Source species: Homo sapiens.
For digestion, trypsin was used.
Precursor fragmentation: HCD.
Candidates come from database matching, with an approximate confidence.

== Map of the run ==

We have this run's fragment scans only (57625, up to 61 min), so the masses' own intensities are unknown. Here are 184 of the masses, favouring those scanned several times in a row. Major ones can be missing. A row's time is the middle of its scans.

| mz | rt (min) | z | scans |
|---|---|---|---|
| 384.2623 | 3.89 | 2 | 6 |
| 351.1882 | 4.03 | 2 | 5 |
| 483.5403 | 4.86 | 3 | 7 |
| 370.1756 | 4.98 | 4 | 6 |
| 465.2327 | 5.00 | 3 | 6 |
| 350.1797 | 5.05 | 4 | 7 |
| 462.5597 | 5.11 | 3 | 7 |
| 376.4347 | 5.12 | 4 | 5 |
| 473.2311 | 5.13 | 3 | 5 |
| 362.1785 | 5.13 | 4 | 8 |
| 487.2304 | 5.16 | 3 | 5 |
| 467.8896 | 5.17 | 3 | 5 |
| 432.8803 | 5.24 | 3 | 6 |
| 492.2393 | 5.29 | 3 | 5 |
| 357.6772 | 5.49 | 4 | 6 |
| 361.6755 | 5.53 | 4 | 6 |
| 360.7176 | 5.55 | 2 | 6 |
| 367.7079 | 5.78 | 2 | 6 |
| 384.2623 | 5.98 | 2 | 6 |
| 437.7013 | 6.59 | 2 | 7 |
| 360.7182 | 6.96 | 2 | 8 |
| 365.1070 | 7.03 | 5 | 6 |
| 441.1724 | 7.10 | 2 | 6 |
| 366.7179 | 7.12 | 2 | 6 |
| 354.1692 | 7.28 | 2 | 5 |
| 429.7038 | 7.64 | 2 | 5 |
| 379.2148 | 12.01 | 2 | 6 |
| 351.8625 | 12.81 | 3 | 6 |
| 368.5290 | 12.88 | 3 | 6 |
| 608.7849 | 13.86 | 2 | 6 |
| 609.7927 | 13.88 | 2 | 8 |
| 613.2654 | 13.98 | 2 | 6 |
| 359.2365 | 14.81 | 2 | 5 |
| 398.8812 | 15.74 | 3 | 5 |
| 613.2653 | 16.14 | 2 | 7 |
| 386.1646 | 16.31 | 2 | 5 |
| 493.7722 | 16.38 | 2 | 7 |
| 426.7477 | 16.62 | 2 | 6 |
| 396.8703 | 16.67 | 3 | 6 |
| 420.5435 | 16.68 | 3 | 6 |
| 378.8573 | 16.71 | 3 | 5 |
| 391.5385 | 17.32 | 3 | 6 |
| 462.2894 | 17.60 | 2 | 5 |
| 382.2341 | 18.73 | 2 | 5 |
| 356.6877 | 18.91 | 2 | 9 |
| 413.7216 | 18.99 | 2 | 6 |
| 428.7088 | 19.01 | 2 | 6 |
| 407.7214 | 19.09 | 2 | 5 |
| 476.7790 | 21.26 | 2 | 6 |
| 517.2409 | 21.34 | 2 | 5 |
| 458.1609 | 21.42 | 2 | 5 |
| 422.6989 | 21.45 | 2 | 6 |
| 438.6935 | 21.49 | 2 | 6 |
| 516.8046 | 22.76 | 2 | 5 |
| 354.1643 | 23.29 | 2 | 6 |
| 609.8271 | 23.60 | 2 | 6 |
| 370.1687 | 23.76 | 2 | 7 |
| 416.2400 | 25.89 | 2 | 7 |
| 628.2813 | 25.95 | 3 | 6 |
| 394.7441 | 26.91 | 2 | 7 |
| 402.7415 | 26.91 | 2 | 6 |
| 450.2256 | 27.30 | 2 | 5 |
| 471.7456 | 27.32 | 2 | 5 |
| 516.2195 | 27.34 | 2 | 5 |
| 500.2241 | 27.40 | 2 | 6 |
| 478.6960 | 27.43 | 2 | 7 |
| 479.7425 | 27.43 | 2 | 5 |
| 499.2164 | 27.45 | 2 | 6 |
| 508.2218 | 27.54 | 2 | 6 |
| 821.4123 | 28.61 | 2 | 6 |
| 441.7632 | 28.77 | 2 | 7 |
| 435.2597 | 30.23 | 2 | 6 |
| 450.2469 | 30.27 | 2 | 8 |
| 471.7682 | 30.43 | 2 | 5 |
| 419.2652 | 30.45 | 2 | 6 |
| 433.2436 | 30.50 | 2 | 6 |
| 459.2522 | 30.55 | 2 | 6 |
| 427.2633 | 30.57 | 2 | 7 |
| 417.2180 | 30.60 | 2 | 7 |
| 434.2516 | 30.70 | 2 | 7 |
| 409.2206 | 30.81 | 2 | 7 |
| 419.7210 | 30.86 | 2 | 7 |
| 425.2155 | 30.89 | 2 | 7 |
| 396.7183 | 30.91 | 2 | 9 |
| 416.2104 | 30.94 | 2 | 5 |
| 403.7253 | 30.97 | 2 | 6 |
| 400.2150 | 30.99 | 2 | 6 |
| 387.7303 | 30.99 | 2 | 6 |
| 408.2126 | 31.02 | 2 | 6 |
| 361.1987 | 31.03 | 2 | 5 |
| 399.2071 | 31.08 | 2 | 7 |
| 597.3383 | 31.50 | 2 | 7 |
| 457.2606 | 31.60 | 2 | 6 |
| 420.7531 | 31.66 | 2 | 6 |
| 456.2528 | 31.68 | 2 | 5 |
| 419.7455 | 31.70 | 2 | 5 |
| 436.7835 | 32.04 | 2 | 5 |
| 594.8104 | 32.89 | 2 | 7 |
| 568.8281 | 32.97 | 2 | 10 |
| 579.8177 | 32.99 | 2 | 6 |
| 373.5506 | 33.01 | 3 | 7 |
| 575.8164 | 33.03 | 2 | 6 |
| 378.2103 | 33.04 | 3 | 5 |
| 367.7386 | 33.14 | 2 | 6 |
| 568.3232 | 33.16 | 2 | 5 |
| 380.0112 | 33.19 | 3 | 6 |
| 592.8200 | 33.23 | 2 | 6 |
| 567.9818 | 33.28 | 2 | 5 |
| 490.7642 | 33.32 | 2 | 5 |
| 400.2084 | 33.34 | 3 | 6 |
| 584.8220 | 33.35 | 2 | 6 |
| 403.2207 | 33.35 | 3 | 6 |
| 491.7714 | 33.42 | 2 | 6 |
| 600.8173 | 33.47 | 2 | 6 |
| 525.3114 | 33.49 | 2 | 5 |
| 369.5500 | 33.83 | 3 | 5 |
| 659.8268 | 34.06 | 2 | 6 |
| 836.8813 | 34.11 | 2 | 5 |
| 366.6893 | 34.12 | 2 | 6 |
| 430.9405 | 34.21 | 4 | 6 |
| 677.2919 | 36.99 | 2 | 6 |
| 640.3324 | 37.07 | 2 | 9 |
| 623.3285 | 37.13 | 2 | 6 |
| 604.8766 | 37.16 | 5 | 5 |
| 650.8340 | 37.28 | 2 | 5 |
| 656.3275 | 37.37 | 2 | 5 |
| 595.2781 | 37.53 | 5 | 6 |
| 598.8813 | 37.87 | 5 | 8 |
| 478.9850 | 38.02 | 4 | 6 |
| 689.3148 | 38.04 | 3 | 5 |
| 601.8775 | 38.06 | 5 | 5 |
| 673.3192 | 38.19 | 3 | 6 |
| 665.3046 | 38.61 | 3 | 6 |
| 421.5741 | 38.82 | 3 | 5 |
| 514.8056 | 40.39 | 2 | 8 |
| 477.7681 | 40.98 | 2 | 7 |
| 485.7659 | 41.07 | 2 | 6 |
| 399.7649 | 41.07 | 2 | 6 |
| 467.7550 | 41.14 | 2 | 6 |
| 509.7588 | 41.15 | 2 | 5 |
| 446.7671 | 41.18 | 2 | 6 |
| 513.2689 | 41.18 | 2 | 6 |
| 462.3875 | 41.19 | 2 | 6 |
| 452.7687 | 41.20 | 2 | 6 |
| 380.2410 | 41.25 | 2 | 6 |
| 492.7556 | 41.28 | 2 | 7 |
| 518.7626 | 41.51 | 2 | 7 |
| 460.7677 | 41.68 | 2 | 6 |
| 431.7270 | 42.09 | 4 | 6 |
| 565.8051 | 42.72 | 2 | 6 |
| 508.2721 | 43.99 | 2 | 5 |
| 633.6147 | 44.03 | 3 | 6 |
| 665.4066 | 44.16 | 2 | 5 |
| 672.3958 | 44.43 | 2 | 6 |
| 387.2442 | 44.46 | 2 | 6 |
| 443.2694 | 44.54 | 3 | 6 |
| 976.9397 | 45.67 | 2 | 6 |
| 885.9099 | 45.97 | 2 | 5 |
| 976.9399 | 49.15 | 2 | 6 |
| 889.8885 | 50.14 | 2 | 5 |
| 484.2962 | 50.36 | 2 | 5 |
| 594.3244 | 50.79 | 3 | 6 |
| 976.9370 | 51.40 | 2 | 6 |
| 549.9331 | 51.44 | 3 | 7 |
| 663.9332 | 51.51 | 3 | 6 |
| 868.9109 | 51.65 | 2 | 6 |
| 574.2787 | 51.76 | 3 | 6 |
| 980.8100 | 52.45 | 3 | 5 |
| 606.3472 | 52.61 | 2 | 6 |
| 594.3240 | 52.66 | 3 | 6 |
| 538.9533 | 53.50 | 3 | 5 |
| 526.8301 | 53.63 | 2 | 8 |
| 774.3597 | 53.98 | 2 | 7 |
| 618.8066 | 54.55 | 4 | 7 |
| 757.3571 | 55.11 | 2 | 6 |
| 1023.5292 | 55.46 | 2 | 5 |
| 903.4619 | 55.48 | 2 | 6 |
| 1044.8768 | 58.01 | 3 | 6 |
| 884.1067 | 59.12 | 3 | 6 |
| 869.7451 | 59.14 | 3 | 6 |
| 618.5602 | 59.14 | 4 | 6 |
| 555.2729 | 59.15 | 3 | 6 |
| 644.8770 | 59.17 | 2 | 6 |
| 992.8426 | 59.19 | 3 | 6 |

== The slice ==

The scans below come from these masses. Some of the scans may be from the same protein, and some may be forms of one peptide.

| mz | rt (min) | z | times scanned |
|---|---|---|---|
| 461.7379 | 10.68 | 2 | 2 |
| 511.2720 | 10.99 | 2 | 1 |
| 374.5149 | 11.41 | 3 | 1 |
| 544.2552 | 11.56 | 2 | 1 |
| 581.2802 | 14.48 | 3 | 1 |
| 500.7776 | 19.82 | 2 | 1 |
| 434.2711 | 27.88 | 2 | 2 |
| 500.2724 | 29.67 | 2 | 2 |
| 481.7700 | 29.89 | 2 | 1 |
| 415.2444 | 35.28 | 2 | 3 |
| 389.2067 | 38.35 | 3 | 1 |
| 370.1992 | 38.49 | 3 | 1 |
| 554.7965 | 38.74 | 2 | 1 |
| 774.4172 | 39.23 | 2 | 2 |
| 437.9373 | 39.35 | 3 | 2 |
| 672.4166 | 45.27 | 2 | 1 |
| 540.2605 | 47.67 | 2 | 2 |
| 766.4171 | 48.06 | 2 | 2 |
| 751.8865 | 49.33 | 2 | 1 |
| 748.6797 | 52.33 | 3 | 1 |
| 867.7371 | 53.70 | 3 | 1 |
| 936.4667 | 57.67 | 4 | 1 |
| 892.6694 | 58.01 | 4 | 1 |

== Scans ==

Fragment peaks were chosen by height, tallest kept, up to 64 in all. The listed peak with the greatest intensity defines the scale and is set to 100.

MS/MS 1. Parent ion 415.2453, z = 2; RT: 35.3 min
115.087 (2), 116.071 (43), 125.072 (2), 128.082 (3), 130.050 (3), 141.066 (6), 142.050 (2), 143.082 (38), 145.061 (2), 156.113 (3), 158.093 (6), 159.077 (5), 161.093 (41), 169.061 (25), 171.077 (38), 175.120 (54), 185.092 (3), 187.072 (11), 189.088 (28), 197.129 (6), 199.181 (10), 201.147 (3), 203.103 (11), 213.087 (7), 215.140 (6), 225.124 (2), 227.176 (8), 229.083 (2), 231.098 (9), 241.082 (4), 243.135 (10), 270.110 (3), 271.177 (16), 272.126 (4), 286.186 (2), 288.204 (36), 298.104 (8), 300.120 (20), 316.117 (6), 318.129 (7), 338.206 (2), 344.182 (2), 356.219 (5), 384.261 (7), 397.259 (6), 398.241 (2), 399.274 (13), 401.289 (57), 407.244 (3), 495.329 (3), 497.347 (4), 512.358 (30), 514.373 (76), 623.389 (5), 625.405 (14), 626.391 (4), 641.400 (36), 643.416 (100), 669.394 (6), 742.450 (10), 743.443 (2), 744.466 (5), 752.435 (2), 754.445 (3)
Matches:
  EGELLIR, probability 99%
Fragment assignments: {"y1": 175.120, "y2": 288.204, "y3": 401.289, "y4": 514.373, "y5": 643.416, "b2": 187.072, "b3": 316.117, "y1-NH3": 158.093, "y2-NH3": 271.177, "y3-NH3": 384.261, "y4-NH3": 497.347, "y5-H2O": 625.405, "y5-NH3": 626.391, "b2-H2O": 169.061, "b3-H2O": 298.104, "a2": 159.077, "int LL-CO": 199.181, "int EL-CO": 215.140, "int EL-H2O": 225.124, "int LL": 227.176, "int EL": 243.135, "int ELL-H2O": 338.206, "int ELL": 356.219}

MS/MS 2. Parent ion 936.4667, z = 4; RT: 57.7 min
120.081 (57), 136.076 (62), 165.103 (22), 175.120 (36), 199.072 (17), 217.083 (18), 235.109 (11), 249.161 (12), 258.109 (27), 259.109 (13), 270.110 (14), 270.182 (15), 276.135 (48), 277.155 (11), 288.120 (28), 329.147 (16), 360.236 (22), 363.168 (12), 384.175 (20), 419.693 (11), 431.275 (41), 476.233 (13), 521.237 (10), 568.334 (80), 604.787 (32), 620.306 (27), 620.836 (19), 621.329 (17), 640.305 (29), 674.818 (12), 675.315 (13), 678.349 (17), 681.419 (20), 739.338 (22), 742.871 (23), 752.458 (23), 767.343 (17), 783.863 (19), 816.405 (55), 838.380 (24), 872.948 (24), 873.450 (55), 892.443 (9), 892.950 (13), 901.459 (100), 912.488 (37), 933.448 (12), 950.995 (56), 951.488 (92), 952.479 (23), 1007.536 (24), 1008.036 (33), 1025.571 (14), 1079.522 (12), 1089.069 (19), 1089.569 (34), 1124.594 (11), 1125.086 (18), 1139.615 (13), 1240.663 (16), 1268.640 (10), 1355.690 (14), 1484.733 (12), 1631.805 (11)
Matches:
  FQSSAVM[Oxidation]ALQEASEAYLVGLFEDTNLC[Carbamidomethyl]AIHAK[Carbamidomethyl]R, probability 90%
Fragment assignments: {"y1": 175.120, "y2": 360.236, "y3": 431.275, "y4": 568.334, "y5": 681.419, "y6": 752.458, "y7": 912.488, "y8": 1025.571, "y9": 1139.615, "y10": 1240.663, "y10++": 620.836, "y11": 1355.690, "y11++": 678.349, "y12": 1484.733, "y12++": 742.871, "y13": 1631.805, "y13++": 816.405, "y14++": 872.948, "y15++": 901.459, "y16++": 950.995, "y17++": 1007.536, "y18++": 1089.069, "y19++": 1124.594, "b2": 276.135, "b3": 363.168, "b5": 521.237, "b6": 620.306, "b7": 767.343, "b8": 838.380, "b10": 1079.522, "y15-NH3++": 892.950, "b2-NH3": 259.109, "b9-H2O": 933.448, "int SE-H2O": 199.072, "int SE": 217.083, "int AY": 235.109, "int YL-CO": 249.161, "int QE": 258.109, "int EAS-H2O": 270.110, "int LVG": 270.182, "int YL": 277.155, "int EAS": 288.120, "int QEA": 329.147, "imm F": 120.081, "imm Y": 136.076, "y17++ iso1": 1008.036, "y18++ iso1": 1089.569, "y19++ iso1": 1125.086}

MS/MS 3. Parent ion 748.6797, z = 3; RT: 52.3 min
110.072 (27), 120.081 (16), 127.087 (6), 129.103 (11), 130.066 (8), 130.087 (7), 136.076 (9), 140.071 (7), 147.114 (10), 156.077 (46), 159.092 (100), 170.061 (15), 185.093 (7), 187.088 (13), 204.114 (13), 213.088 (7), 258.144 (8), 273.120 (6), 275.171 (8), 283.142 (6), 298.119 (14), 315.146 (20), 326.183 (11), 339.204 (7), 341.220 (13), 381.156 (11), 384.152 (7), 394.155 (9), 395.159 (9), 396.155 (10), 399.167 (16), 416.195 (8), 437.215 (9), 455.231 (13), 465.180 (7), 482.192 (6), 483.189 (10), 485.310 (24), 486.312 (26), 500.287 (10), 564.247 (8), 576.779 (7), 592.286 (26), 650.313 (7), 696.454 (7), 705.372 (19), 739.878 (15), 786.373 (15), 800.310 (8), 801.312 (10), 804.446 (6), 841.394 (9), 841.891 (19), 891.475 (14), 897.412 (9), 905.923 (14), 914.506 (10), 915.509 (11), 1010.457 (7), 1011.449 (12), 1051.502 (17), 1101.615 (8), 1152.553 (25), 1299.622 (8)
Matches:
  ETWQQGNTFTC[Carbamidomethyl]SVLHEGLH, probability 99%
Fragment assignments: {"y1": 156.077, "y3": 326.183, "y4": 455.231, "y5": 592.286, "y6": 705.372, "y7": 804.446, "y8": 891.475, "y9": 1051.502, "y10": 1152.553, "y10++": 576.779, "y11": 1299.622, "y11++": 650.313, "y14++": 786.373, "y4-H2O": 437.215, "y15-H2O++": 841.394, "y15-NH3++": 841.891, "y16-NH3++": 905.923, "b2-H2O": 213.088, "b3-H2O": 399.167, "int GNT": 273.120, "int WQ": 315.146, "int TWQ": 416.195, "imm H": 110.072, "imm F": 120.081, "imm W": 159.092}

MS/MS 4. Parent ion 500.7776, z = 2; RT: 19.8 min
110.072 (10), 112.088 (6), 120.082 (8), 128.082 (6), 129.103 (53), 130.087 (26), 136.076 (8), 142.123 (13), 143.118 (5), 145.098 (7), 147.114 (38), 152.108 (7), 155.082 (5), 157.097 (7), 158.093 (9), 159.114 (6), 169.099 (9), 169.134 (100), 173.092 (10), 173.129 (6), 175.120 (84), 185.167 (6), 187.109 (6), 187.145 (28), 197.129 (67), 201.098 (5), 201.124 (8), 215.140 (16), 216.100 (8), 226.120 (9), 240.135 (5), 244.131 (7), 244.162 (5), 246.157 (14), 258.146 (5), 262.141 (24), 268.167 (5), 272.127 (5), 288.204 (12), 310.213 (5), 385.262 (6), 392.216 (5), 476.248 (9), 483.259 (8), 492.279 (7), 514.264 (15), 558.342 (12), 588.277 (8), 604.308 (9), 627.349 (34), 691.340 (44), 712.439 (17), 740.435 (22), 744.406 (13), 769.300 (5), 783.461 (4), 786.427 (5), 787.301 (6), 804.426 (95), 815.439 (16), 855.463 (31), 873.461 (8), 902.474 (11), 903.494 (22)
Matches:
  PVLSQTEAR, probability 99%
Fragment assignments: {"y1": 175.120, "y2": 246.157, "y4": 476.248, "y5": 604.308, "y6": 691.340, "y7": 804.426, "y8": 903.494, "b2": 197.129, "b3": 310.213, "y1-NH3": 158.093, "a2": 169.134, "int LS-CO": 173.129, "int LS": 201.124, "int SQ": 216.100, "imm R-NH3": 112.088}

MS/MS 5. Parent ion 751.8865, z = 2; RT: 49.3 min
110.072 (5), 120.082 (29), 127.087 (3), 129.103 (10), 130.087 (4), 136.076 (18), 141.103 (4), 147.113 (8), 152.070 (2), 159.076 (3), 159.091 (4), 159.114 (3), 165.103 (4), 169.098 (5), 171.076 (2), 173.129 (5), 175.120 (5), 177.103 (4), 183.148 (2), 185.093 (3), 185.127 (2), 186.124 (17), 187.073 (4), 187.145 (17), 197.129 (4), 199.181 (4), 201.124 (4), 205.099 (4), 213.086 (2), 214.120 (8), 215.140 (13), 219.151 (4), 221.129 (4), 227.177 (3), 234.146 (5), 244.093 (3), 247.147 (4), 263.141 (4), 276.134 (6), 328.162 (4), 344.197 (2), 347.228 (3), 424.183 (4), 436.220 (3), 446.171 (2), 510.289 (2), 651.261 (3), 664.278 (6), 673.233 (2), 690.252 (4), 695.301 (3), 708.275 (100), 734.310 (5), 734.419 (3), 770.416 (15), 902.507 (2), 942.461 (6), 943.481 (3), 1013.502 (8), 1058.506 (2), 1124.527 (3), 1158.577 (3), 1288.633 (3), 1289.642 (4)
Matches:
  LTFQAGDPYYISK, probability 99%
Fragment assignments: {"y1": 147.113, "y2": 234.146, "y3": 347.228, "y4": 510.289, "y6": 770.416, "y8": 942.461, "y9": 1013.502, "y11": 1288.633, "b2": 215.140, "y1-H2O": 129.103, "y1-NH3": 130.087, "y10-NH3": 1124.527, "b2-H2O": 197.129, "b3-H2O": 344.197, "a2": 187.145, "int AGD": 244.093, "imm F": 120.082, "imm Y": 136.076, "y11 iso1": 1289.642}

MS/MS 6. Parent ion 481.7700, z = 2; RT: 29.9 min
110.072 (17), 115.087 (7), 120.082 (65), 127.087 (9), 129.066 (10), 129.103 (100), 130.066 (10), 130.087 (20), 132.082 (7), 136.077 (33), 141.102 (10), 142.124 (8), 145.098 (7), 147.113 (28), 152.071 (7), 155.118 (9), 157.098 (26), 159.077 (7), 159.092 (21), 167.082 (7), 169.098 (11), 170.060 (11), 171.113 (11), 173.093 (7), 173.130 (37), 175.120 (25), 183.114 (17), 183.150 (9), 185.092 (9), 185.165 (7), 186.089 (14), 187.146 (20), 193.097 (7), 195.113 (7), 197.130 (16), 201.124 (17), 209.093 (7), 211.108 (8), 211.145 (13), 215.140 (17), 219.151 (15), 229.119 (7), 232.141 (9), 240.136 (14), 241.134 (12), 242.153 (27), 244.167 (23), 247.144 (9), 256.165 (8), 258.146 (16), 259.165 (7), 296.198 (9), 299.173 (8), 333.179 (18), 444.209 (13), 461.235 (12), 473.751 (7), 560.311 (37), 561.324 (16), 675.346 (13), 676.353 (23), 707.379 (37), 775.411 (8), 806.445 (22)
Matches:
  GVVFVQGEK, probability 99%
Fragment assignments: {"y1": 147.113, "y3": 333.179, "y4": 461.235, "y5": 560.311, "y6": 707.379, "y7": 806.445, "b2": 157.098, "b3": 256.165, "y1-NH3": 130.087, "y2-H2O": 258.146, "y4-NH3": 444.209, "a2": 129.103, "imm F": 120.082}

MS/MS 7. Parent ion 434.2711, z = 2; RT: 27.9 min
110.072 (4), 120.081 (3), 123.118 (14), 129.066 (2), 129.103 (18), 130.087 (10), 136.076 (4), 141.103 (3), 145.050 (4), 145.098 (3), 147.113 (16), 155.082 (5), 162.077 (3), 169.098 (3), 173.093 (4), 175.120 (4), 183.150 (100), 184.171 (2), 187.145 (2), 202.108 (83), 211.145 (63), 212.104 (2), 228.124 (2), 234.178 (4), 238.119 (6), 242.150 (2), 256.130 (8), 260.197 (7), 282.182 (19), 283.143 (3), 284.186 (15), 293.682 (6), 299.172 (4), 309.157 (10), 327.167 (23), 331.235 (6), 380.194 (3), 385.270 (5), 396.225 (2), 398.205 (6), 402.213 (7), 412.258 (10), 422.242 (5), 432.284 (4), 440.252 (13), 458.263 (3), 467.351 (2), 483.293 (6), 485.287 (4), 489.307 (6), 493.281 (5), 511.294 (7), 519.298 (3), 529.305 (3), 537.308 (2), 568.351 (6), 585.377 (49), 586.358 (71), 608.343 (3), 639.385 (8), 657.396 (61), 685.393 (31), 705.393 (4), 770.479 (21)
Matches:
  PLAPGTALK, probability 99%
Fragment assignments: {"y1": 147.113, "y2": 260.197, "y3": 331.235, "y4": 432.284, "y5": 489.307, "y6": 586.358, "y6++": 293.682, "y7": 657.396, "y8": 770.479, "b2": 211.145, "b3": 282.182, "b6": 537.308, "b7": 608.343, "y1-H2O": 129.103, "y1-NH3": 130.087, "y6-H2O": 568.351, "y7-H2O": 639.385, "b6-H2O": 519.298, "a2": 183.150, "int AP-CO": 141.103, "int TA-CO": 145.098, "int PG": 155.082, "int AP": 169.098, "int TA": 173.093, "int PGT-H2O": 238.119, "int PGT": 256.130, "int APGT": 327.167, "int PGTAL": 440.252}

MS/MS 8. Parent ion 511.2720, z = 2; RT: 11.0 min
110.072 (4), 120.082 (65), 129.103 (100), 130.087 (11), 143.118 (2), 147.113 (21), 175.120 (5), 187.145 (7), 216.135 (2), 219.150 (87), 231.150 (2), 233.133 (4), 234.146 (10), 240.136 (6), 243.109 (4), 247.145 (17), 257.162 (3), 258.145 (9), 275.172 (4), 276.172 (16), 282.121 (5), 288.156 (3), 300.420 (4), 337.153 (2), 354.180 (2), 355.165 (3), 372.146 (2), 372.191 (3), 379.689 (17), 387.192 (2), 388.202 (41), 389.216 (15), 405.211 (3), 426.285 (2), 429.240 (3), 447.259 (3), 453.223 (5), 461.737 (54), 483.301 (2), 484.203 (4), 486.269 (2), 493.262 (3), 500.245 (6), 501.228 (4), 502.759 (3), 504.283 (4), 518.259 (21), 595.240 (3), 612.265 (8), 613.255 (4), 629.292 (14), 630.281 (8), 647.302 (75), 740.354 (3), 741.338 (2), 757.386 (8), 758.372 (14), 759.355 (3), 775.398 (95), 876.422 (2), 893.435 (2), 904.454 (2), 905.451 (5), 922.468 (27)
Matches:
  VFKEENQK, probability 99%
Fragment assignments: {"y1": 147.113, "y2": 275.172, "y3": 389.216, "y4": 518.259, "y5": 647.302, "y6": 775.398, "y6++": 388.202, "y7": 922.468, "y7++": 461.737, "b2": 247.145, "b4": 504.283, "y1-H2O": 129.103, "y1-NH3": 130.087, "y2-H2O": 257.162, "y2-NH3": 258.145, "y3-NH3": 372.191, "y4-H2O": 500.245, "y4-NH3": 501.228, "y5-H2O": 629.292, "y5-NH3": 630.281, "y6-H2O": 757.386, "y6-NH3": 758.372, "y6-NH3++": 379.689, "y7-H2O": 904.454, "y7-NH3++": 453.223, "b4-H2O": 486.269, "a2": 219.150, "precursor-NH3++": 502.759, "int NQ": 243.109, "int FK": 276.172, "int KEE": 387.192, "imm F": 120.082}

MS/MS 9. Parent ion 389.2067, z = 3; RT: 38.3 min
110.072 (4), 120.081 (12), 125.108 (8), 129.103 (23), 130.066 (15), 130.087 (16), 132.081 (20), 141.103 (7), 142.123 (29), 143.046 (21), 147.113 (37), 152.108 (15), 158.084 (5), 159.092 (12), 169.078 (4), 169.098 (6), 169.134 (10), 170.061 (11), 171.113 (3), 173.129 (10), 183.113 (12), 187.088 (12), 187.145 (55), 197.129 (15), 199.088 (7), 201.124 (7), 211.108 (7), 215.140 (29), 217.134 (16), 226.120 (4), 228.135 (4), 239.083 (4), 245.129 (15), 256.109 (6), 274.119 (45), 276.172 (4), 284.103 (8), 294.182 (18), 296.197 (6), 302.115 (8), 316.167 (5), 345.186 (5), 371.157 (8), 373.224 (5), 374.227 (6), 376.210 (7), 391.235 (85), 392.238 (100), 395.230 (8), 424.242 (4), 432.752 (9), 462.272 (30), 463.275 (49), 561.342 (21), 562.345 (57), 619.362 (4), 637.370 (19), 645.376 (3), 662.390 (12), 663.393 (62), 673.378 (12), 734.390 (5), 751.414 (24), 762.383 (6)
Matches:
  DWLNGK[Carbamidomethyl]TFK, probability 75%
Fragment assignments: {"y1": 147.113, "y2": 294.182, "y3": 395.230, "y5": 637.370, "y6": 751.414, "y6++": 376.210, "y7++": 432.752, "b2": 302.115, "y1-H2O": 129.103, "y1-NH3": 130.087, "y2-H2O": 276.172, "y5-H2O": 619.362, "y6-NH3": 734.390, "y7-NH3++": 424.242, "b2-H2O": 284.103, "a2": 274.119, "imm F": 120.081, "imm W": 159.092}

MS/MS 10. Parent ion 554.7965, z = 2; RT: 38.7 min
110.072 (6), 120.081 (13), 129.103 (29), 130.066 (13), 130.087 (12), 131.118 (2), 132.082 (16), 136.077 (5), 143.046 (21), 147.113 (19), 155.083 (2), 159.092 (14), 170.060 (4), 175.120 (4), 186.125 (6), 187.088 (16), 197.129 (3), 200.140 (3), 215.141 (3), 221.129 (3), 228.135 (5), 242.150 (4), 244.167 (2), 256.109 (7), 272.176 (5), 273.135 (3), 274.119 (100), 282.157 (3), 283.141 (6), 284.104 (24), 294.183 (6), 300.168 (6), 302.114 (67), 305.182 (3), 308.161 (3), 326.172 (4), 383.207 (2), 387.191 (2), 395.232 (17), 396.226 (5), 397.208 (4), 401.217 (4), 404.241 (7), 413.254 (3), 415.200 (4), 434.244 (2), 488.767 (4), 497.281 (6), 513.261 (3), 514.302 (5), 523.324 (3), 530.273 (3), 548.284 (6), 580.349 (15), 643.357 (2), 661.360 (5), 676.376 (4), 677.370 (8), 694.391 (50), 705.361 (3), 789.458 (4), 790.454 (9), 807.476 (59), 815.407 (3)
Matches:
  DWLNGKTFK, probability 99%
Fragment assignments: {"y1": 147.113, "y2": 294.183, "y3": 395.232, "y4": 523.324, "y5": 580.349, "y6": 694.391, "y7": 807.476, "y7++": 404.241, "y8++": 497.281, "b2": 302.114, "b3": 415.200, "b7": 815.407, "y1-H2O": 129.103, "y1-NH3": 130.087, "y6-H2O": 676.376, "y6-NH3": 677.370, "y7-H2O": 789.458, "y7-NH3": 790.454, "y8-NH3++": 488.767, "b2-H2O": 284.104, "a2": 274.119, "int GK": 186.125, "int LN-CO": 200.140, "int LN": 228.135, "int NGK": 300.168, "int NGKT": 401.217, "int LNGK": 413.254, "int GKTF": 434.244, "imm F": 120.081, "imm W": 159.092}

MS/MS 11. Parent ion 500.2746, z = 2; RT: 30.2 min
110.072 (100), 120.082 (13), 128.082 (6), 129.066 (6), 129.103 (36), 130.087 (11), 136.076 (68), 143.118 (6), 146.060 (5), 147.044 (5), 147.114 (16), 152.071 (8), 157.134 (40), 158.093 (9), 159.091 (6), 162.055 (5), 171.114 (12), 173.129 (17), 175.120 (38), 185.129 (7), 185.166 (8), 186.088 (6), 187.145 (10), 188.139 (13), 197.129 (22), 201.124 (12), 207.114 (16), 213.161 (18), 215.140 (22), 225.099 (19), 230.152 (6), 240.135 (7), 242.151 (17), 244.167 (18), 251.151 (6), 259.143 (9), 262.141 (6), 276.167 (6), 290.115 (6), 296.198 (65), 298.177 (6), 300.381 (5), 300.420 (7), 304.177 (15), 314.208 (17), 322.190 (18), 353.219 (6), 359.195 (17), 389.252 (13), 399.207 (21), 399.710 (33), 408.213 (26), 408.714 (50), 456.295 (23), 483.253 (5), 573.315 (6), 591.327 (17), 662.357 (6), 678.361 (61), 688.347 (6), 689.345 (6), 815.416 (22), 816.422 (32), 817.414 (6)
Matches:
  AIHSW[Oxidation]LTR, probability 90%
Fragment assignments: {"y1": 175.120, "y2": 276.167, "y3": 389.252, "y4": 591.327, "y5": 678.361, "y6": 815.416, "y6++": 408.213, "b2": 185.129, "b3": 322.190, "y1-NH3": 158.093, "y2-NH3": 259.143, "y4-H2O": 573.315, "y6-H2O++": 399.207, "b3-H2O": 304.177, "a2": 157.134, "imm H": 110.072, "imm W": 159.091}

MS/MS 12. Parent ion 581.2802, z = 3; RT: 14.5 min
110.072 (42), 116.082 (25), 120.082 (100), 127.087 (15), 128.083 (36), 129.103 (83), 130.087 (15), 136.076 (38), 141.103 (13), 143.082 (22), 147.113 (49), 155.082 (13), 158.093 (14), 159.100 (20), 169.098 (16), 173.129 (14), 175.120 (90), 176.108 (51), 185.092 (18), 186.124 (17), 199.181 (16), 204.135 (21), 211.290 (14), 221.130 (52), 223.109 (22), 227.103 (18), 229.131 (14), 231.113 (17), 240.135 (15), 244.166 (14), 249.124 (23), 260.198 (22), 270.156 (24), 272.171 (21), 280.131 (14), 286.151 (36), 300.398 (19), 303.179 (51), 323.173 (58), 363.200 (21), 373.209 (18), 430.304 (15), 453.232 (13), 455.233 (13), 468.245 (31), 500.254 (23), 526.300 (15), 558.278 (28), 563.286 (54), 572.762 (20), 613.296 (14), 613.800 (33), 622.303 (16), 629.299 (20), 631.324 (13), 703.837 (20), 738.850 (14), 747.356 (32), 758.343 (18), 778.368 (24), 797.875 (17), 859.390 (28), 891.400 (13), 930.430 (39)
Matches:
  FTSYQK[Carbamidomethyl]ATEEHSTR, probability 90%
Fragment assignments: {"y1": 175.120, "y3": 363.200, "y4": 500.254, "y5": 629.299, "y6": 758.343, "y7": 859.390, "y8": 930.430, "y9++": 558.278, "y10++": 622.303, "y11++": 703.837, "y12++": 747.356, "y13++": 797.875, "b2": 249.124, "y1-NH3": 158.093, "y10-H2O++": 613.296, "y10-NH3++": 613.800, "y12-NH3++": 738.850, "b2-H2O": 231.113, "a2": 221.130, "imm H": 110.072, "imm F": 120.082, "imm Y": 136.076}

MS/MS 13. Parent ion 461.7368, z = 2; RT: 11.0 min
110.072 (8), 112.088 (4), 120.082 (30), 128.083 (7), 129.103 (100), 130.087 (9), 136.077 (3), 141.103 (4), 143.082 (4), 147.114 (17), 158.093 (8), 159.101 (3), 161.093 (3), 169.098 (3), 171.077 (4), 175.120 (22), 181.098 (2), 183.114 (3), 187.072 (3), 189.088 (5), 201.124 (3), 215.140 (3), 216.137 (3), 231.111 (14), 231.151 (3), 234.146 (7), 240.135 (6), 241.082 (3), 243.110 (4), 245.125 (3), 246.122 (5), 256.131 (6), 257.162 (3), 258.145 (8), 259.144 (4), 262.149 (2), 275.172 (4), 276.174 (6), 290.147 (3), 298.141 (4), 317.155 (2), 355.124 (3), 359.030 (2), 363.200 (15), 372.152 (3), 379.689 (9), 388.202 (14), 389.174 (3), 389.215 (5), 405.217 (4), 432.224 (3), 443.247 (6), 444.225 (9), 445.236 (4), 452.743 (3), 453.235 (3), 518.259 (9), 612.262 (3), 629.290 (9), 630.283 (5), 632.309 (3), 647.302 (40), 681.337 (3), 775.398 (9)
Compared with scan 8, this peptide measures about 99.07 Da lighter. Recurring here: scan 8's y1, y2, y3, y4, y5, y6 and y6++. Shifted by that mass: scan 8's b4 to 405.217 (b3 here).
Matches:
  FKEENQK, probability 99%
Fragment assignments: {"y1": 147.114, "y2": 275.172, "y3": 389.215, "y4": 518.259, "y5": 647.302, "y6": 775.398, "y6++": 388.202, "b2": 276.174, "b3": 405.217, "y1-H2O": 129.103, "y1-NH3": 130.087, "y2-H2O": 257.162, "y2-NH3": 258.145, "y5-H2O": 629.290, "y6-NH3++": 379.689, "b2-NH3": 259.144, "int ENQ": 372.152, "imm F": 120.082}

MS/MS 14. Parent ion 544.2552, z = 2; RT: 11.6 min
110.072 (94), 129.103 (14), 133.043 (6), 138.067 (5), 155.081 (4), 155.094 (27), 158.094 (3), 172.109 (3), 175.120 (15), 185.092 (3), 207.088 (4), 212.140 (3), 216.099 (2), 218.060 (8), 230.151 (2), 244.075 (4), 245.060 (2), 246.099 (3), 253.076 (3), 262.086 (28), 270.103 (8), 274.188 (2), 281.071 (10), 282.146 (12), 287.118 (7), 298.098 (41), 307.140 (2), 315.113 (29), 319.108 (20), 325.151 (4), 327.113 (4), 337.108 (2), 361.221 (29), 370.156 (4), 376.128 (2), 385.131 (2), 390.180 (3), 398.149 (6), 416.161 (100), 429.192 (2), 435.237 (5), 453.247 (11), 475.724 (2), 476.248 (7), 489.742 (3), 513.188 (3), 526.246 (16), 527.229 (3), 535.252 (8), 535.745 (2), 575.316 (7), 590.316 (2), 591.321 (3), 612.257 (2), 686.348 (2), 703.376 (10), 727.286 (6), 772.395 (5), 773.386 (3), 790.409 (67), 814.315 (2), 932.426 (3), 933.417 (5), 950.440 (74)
Matches:
  HC[Carbamidomethyl]SQVDSVR, probability 99%
Fragment assignments: {"y1": 175.120, "y2": 274.188, "y3": 361.221, "y4": 476.248, "y5": 575.316, "y6": 703.376, "y7": 790.409, "y8": 950.440, "y8++": 475.724, "b2": 298.098, "b3": 385.131, "b4": 513.188, "b5": 612.257, "b6": 727.286, "b7": 814.315, "y1-NH3": 158.094, "y6-NH3": 686.348, "y7-H2O": 772.395, "y7-NH3": 773.386, "y8-H2O": 932.426, "y8-NH3": 933.417, "a2": 270.103, "precursor-H2O++": 535.252, "precursor-NH3++": 535.745, "int SQ": 216.099, "int C[Carbamidomethyl]SQ": 376.128, "imm H": 110.072, "imm C(cam)": 133.043}

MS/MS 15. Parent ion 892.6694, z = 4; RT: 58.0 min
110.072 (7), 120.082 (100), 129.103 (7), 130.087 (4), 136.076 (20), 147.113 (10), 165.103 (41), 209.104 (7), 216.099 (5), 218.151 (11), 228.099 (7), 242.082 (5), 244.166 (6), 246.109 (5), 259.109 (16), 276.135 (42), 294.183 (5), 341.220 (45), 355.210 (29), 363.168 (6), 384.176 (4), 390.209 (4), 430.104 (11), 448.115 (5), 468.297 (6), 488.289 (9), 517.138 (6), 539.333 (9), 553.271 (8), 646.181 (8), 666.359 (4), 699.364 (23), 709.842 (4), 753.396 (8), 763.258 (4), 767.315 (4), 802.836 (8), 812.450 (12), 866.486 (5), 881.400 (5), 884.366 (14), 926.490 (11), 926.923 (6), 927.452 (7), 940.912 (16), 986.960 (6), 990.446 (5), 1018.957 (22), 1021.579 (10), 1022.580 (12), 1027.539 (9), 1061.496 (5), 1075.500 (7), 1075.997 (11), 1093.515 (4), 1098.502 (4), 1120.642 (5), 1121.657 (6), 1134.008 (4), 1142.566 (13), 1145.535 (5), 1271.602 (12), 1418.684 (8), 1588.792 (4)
Matches:
  FQSSAVM[Oxidation]ALQEASEAYLVGLFEDTNLC[Carbamidomethyl]AIHAK + a calcium ion in place of two protons (+37.947 Da) (site open), probability 40%
Fragment assignments: {"y1": 147.113, "y2": 218.151, "y3": 355.210, "y4": 468.297, "y5": 539.333, "y6": 699.364, "y7": 812.450, "y8": 926.490, "y9": 1027.539, "y10": 1142.566, "y11": 1271.602, "y12": 1418.684, "y12++": 709.842, "y14": 1588.792, "b2": 276.135, "b3": 363.168, "y1-H2O": 129.103, "y1-NH3": 130.087, "b2-NH3": 259.109, "int HA": 209.104, "int QS": 216.099, "int SSA-H2O": 228.099, "int SSA": 246.109, "imm H": 110.072, "imm F": 120.082, "imm Y": 136.076}

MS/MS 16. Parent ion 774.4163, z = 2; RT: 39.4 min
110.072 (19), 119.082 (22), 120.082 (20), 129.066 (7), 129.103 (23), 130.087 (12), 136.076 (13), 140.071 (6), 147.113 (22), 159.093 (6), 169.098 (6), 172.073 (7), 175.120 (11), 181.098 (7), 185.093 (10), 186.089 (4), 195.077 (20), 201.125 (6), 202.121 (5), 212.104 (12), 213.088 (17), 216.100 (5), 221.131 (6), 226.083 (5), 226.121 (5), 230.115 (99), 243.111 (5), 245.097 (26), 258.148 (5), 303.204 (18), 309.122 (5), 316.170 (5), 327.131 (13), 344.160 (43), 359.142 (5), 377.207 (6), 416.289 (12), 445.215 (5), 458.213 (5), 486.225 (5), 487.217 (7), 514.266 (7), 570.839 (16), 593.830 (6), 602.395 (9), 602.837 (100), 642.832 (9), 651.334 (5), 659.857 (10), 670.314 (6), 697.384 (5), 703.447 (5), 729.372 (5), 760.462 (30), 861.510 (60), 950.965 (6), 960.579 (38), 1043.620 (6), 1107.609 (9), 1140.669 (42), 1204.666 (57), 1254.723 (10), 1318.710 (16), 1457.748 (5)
Matches:
  TQNPM[Oxidation]VTGTSVLGVK, probability 99%
Fragment assignments: {"y1": 147.113, "y3": 303.204, "y4": 416.289, "y6": 602.395, "y8": 760.462, "y9": 861.510, "y10": 960.579, "y11": 1107.609, "y12": 1204.666, "y12++": 602.837, "y13": 1318.710, "y13++": 659.857, "b2": 230.115, "b3": 344.160, "y1-H2O": 129.103, "y1-NH3": 130.087, "y11-CH4SO": 1043.620, "y12-CH4SO": 1140.669, "y12-CH4SO++": 570.839, "y12-H2O++": 593.830, "b2-H2O": 212.104, "b2-NH3": 213.088, "b3-NH3": 327.131, "a2": 202.121, "int VT": 201.125, "int QN": 243.111, "int PM[Oxidation]": 245.097, "int VTG": 258.148, "int NPM[Oxidation]": 359.142, "int PM[Oxidation]VT": 445.215}

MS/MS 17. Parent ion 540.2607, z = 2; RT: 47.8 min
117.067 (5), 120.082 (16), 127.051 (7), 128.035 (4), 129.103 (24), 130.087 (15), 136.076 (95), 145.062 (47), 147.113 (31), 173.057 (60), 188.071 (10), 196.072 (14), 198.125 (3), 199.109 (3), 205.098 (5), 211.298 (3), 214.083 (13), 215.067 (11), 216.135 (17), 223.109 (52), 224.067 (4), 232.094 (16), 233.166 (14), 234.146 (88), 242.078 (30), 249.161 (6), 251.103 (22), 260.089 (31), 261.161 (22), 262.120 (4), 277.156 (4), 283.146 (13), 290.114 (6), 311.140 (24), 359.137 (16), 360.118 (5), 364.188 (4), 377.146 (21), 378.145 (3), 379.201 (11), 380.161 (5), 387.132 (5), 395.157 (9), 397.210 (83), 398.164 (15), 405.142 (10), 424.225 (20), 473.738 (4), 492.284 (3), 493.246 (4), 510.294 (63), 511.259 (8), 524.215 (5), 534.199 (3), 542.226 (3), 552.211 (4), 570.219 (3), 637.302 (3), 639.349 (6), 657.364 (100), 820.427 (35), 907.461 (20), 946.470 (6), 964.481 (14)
Matches:
  DGSYFLYSK, probability 95%
Fragment assignments: {"y1": 147.113, "y2": 234.146, "y3": 397.210, "y4": 510.294, "y5": 657.364, "y6": 820.427, "y7": 907.461, "y8": 964.481, "b2": 173.057, "b3": 260.089, "b5": 570.219, "y1-H2O": 129.103, "y1-NH3": 130.087, "y2-H2O": 216.135, "y3-H2O": 379.201, "y4-H2O": 492.284, "y5-H2O": 639.349, "y8-H2O": 946.470, "y8-H2O++": 473.738, "b3-H2O": 242.078, "b4-H2O": 405.142, "b5-H2O": 552.211, "a2": 145.062, "a3": 232.094, "a5": 542.226, "int SY-CO": 223.109, "int FL-CO": 233.166, "int LY-CO": 249.161, "int SY": 251.103, "int FL": 261.161, "int LY": 277.156, "int YF-CO": 283.146, "int YF": 311.140, "int LYS": 364.188, "int YFL": 424.225, "int SYFL": 511.259, "imm F": 120.082, "imm Y": 136.076}

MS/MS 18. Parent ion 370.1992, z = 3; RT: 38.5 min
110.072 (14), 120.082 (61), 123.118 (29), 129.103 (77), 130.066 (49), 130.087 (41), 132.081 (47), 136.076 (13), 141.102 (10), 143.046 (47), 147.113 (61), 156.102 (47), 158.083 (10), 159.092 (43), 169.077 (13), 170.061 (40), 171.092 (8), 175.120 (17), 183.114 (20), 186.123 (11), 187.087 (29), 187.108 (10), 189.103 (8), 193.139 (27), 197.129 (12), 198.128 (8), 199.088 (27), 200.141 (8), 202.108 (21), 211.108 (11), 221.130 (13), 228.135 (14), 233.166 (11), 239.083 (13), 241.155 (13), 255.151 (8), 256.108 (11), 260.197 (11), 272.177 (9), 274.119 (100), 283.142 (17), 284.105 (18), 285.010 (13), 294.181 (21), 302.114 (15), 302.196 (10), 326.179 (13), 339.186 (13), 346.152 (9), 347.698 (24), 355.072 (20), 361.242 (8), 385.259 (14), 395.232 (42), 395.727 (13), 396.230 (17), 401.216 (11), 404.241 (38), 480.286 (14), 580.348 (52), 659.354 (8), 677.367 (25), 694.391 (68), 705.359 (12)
The same neutral mass as scan 10, at another charge and at about the same time. Recurring here: that scan's b2, y1, y2, y3, y5, y6 and y7++.
Matches:
  DWLNGKTFK, probability 99%
Fragment assignments: {"y1": 147.113, "y2": 294.181, "y3": 395.232, "y5": 580.348, "y6": 694.391, "y6++": 347.698, "y7++": 404.241, "b2": 302.114, "y1-H2O": 129.103, "y1-NH3": 130.087, "y6-NH3": 677.367, "y6-NH3++": 339.186, "y7-NH3++": 395.727, "b2-H2O": 284.105, "a2": 274.119, "int GK": 186.123, "int LN-CO": 200.141, "int LN": 228.135, "int NGKT": 401.216, "imm F": 120.082, "imm W": 159.092}

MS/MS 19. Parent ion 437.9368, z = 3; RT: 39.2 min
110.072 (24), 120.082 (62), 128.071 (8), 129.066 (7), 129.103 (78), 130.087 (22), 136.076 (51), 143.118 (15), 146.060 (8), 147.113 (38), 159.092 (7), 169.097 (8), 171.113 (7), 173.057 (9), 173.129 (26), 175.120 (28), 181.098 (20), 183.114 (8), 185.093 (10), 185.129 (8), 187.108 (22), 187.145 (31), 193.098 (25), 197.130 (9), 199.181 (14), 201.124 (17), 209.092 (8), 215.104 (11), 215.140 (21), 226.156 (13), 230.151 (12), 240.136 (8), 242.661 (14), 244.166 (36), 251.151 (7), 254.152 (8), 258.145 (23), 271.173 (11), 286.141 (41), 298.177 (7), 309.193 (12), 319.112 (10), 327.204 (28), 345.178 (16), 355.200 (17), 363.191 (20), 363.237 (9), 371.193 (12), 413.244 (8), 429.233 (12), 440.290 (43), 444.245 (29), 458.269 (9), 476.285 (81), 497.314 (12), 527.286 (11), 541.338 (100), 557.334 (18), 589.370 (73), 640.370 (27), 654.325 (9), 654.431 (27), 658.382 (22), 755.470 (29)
Matches:
  TKDVLTITLT[Dehydrated]PK, probability 90%
Fragment assignments: {"y1": 147.113, "y2": 244.166, "y3": 327.204, "y4": 440.290, "y5": 541.338, "y5++": 271.173, "y6": 654.431, "y7": 755.470, "b2": 230.151, "b3": 345.178, "b4": 444.245, "b5": 557.334, "b6": 658.382, "y1-H2O": 129.103, "y1-NH3": 130.087, "y2-H2O": 226.156, "y3-H2O": 309.193, "b6-H2O": 640.370, "int TLT[Dehydrated]": 298.177, "int DVLT": 429.233}

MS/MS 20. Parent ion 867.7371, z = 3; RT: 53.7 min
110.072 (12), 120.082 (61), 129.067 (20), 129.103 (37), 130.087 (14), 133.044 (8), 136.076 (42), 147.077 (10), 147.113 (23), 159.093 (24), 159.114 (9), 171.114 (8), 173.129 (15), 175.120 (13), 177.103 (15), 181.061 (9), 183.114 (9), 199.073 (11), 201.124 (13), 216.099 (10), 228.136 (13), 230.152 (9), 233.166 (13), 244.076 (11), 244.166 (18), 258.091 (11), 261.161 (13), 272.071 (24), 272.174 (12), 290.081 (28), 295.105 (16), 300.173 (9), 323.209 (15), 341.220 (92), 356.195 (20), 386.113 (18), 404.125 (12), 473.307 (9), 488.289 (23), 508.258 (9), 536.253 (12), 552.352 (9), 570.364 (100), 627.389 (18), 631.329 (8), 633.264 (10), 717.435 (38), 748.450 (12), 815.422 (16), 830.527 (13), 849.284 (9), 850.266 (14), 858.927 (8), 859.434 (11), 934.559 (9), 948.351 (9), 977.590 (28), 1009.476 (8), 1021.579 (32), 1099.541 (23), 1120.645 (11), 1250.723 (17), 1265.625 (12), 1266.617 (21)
Matches:
  EC[Carbamidomethyl]NPC[Carbamidomethyl]GC[Carbamidomethyl]TGSEVSSVFIFPPKTK, probability 90%
Fragment assignments: {"y1": 147.113, "y4": 473.307, "y5": 570.364, "y6": 717.435, "y7": 830.527, "y8": 977.590, "y11": 1250.723, "y20++": 1099.541, "b2": 290.081, "b3": 404.125, "y1-H2O": 129.103, "y1-NH3": 130.087, "y2-H2O": 230.152, "y5-H2O": 552.352, "b2-H2O": 272.071, "b3-H2O": 386.113, "int PPK": 323.209, "imm F": 120.082, "imm C(cam)": 133.044}

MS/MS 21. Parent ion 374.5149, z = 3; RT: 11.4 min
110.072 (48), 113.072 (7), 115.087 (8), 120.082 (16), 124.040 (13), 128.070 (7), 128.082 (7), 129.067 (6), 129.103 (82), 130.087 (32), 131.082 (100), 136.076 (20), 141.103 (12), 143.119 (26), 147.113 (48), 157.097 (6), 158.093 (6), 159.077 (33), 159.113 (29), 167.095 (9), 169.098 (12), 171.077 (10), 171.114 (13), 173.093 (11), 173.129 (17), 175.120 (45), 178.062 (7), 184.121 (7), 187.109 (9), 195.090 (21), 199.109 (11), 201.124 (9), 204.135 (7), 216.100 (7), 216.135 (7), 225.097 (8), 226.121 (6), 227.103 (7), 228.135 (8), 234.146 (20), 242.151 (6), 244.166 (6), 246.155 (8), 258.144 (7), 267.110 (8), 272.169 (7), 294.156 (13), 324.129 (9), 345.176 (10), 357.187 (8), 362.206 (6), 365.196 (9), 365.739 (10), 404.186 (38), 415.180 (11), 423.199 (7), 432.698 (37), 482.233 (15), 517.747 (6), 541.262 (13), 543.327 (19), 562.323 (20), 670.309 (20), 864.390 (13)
Matches: unidentified

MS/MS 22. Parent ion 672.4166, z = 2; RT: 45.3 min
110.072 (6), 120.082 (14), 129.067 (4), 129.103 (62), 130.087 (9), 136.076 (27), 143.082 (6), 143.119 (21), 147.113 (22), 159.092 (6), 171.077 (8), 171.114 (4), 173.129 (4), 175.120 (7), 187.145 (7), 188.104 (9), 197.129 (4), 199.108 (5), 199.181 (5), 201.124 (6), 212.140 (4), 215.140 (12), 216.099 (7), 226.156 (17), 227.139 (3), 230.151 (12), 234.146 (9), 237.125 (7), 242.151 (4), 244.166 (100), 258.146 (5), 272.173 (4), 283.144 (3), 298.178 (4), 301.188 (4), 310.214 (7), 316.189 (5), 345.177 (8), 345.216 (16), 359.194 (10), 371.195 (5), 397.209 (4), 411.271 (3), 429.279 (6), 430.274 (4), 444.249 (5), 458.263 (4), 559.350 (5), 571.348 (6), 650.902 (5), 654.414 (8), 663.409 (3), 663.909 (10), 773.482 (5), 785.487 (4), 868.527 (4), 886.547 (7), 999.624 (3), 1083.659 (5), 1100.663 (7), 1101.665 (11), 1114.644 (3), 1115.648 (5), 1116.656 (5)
Against scan 19, the neutral mass is about 32.03 Da heavier. Recurring here: that scan's b2, y1 and y2.
Matches:
  TKD[Methyl]VLTITLTPK, probability 85%
Fragment assignments: {"y1": 147.113, "y2": 244.166, "y3": 345.216, "y5": 559.350, "y7": 773.482, "b2": 230.151, "b3": 359.194, "b4": 458.263, "b5": 571.348, "b7": 785.487, "b9": 999.624, "b10": 1100.663, "y1-H2O": 129.103, "y1-NH3": 130.087, "y2-H2O": 226.156, "y2-NH3": 227.139, "b2-H2O": 212.140, "b8-H2O": 868.527, "precursor-H2O++": 663.409, "int TIT-H2O": 298.178, "int TIT": 316.189}

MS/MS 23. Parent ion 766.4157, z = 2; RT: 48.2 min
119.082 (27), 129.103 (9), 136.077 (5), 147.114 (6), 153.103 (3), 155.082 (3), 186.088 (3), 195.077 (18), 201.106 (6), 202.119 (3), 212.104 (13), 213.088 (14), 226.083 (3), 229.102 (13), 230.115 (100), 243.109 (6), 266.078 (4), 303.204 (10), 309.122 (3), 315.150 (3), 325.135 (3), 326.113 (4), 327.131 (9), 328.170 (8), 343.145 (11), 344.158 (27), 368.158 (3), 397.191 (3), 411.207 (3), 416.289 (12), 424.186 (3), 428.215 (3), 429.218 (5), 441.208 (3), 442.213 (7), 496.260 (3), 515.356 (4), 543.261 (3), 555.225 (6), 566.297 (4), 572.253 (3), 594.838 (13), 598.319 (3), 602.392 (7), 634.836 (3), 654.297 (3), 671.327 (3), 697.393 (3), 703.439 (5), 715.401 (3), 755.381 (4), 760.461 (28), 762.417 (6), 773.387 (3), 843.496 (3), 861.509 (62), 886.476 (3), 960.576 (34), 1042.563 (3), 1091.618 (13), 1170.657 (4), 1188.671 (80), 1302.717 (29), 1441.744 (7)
Relative to scan 16, the neutral mass is about 16.00 Da lighter. Recurring here: scan 16's b3, y1, y3, y4, y6, y8, y9 and y10. Moved by the same mass, divided by the ion's charge: scan 16's y11 to 1091.618, y12 to 1188.671, y12++ to 594.838, y13 to 1302.717.
Matches:
  TQNPMVTGTSVLGVK, probability 99%
Fragment assignments: {"y1": 147.114, "y3": 303.204, "y4": 416.289, "y5": 515.356, "y6": 602.392, "y7": 703.439, "y8": 760.461, "y9": 861.509, "y10": 960.576, "y11": 1091.618, "y12": 1188.671, "y12++": 594.838, "y13": 1302.717, "b2": 230.115, "b3": 344.158, "b4": 441.208, "b5": 572.253, "b6": 671.327, "y1-H2O": 129.103, "y9-H2O": 843.496, "y12-H2O": 1170.657, "b2-H2O": 212.104, "b2-NH3": 213.088, "b3-NH3": 327.131, "b4-NH3": 424.186, "b5-NH3": 555.225, "b6-NH3": 654.297, "a2": 202.119, "int PM-CO": 201.106, "int PM": 229.102, "int QN": 243.109, "int PMV": 328.170, "int NPM": 343.145, "int PMVT": 429.218, "int NPMV": 442.213}

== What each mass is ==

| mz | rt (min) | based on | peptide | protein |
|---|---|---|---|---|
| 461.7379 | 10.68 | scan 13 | FKEENQK | BCLAF1 |
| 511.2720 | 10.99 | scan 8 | VFKEENQK | BCLAF1 |
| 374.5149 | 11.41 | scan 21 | unlabelled | - |
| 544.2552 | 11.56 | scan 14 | HC[Carbamidomethyl]SQVDSVR | CTTN |
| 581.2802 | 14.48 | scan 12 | FTSYQK[Carbamidomethyl]ATEEHSTR | BCLAF1 |
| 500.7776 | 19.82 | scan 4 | PVLSQTEAR | PSMB4 |
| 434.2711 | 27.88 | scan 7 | PLAPGTALK | - |
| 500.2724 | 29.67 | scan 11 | AIHSW[Oxidation]LTR | PSMB4 |
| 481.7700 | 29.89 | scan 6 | GVVFVQGEK | TFIP11 |
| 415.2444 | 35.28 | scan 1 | EGELLIR | SLC1A5 |
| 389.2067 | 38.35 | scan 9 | DWLNGK[Carbamidomethyl]TFK (uncertain) | - |
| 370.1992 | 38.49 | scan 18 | DWLNGKTFK | - |
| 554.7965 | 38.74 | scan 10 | DWLNGKTFK | - |
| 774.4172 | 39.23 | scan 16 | TQNPM[Oxidation]VTGTSVLGVK | PSMB4 |
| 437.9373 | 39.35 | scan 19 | TKDVLTITLT[Dehydrated]PK | - |
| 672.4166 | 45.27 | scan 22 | TKD[Methyl]VLTITLTPK | - |
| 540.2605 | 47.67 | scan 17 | DGSYFLYSK | - |
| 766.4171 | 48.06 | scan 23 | TQNPMVTGTSVLGVK | PSMB4 |
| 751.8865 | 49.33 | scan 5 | LTFQAGDPYYISK | DNMT3A |
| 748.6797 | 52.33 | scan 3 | ETWQQGNTFTC[Carbamidomethyl]SVLHEGLH | - |
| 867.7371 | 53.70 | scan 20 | EC[Carbamidomethyl]NPC[Carbamidomethyl]GC[Carbamidomethyl]TGSEVSSVFIFPPKTK | - |
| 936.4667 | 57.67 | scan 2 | FQSSAVM[Oxidation]ALQEASEAYLVGLFEDTNLC[Carbamidomethyl]AIHAK[Carbamidomethyl]R | H3C15 |
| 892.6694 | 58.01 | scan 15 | FQSSAVM[Oxidation]ALQEASEAYLVGLFEDTNLC[Carbamidomethyl]AIHAK and a calcium ion in place of two protons (+37.947 Da), position not fixed by the fragments (only a guess) | H3C15, if the peptide is right |

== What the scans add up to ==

- Scans 4, 11, 16 and 23: 3 peptides of Proteasome subunit beta type-4 (PSMB4, P28070). These scans cover residues 46-60, 132-139 and 203-211 of its 264 residues.
- Scans 8, 12 and 13: 3 peptides of Bcl-2-associated transcription factor 1 (BCLAF1, Q9NYF8). These scans cover residues 632-645 and 674-681 of its 920 residues.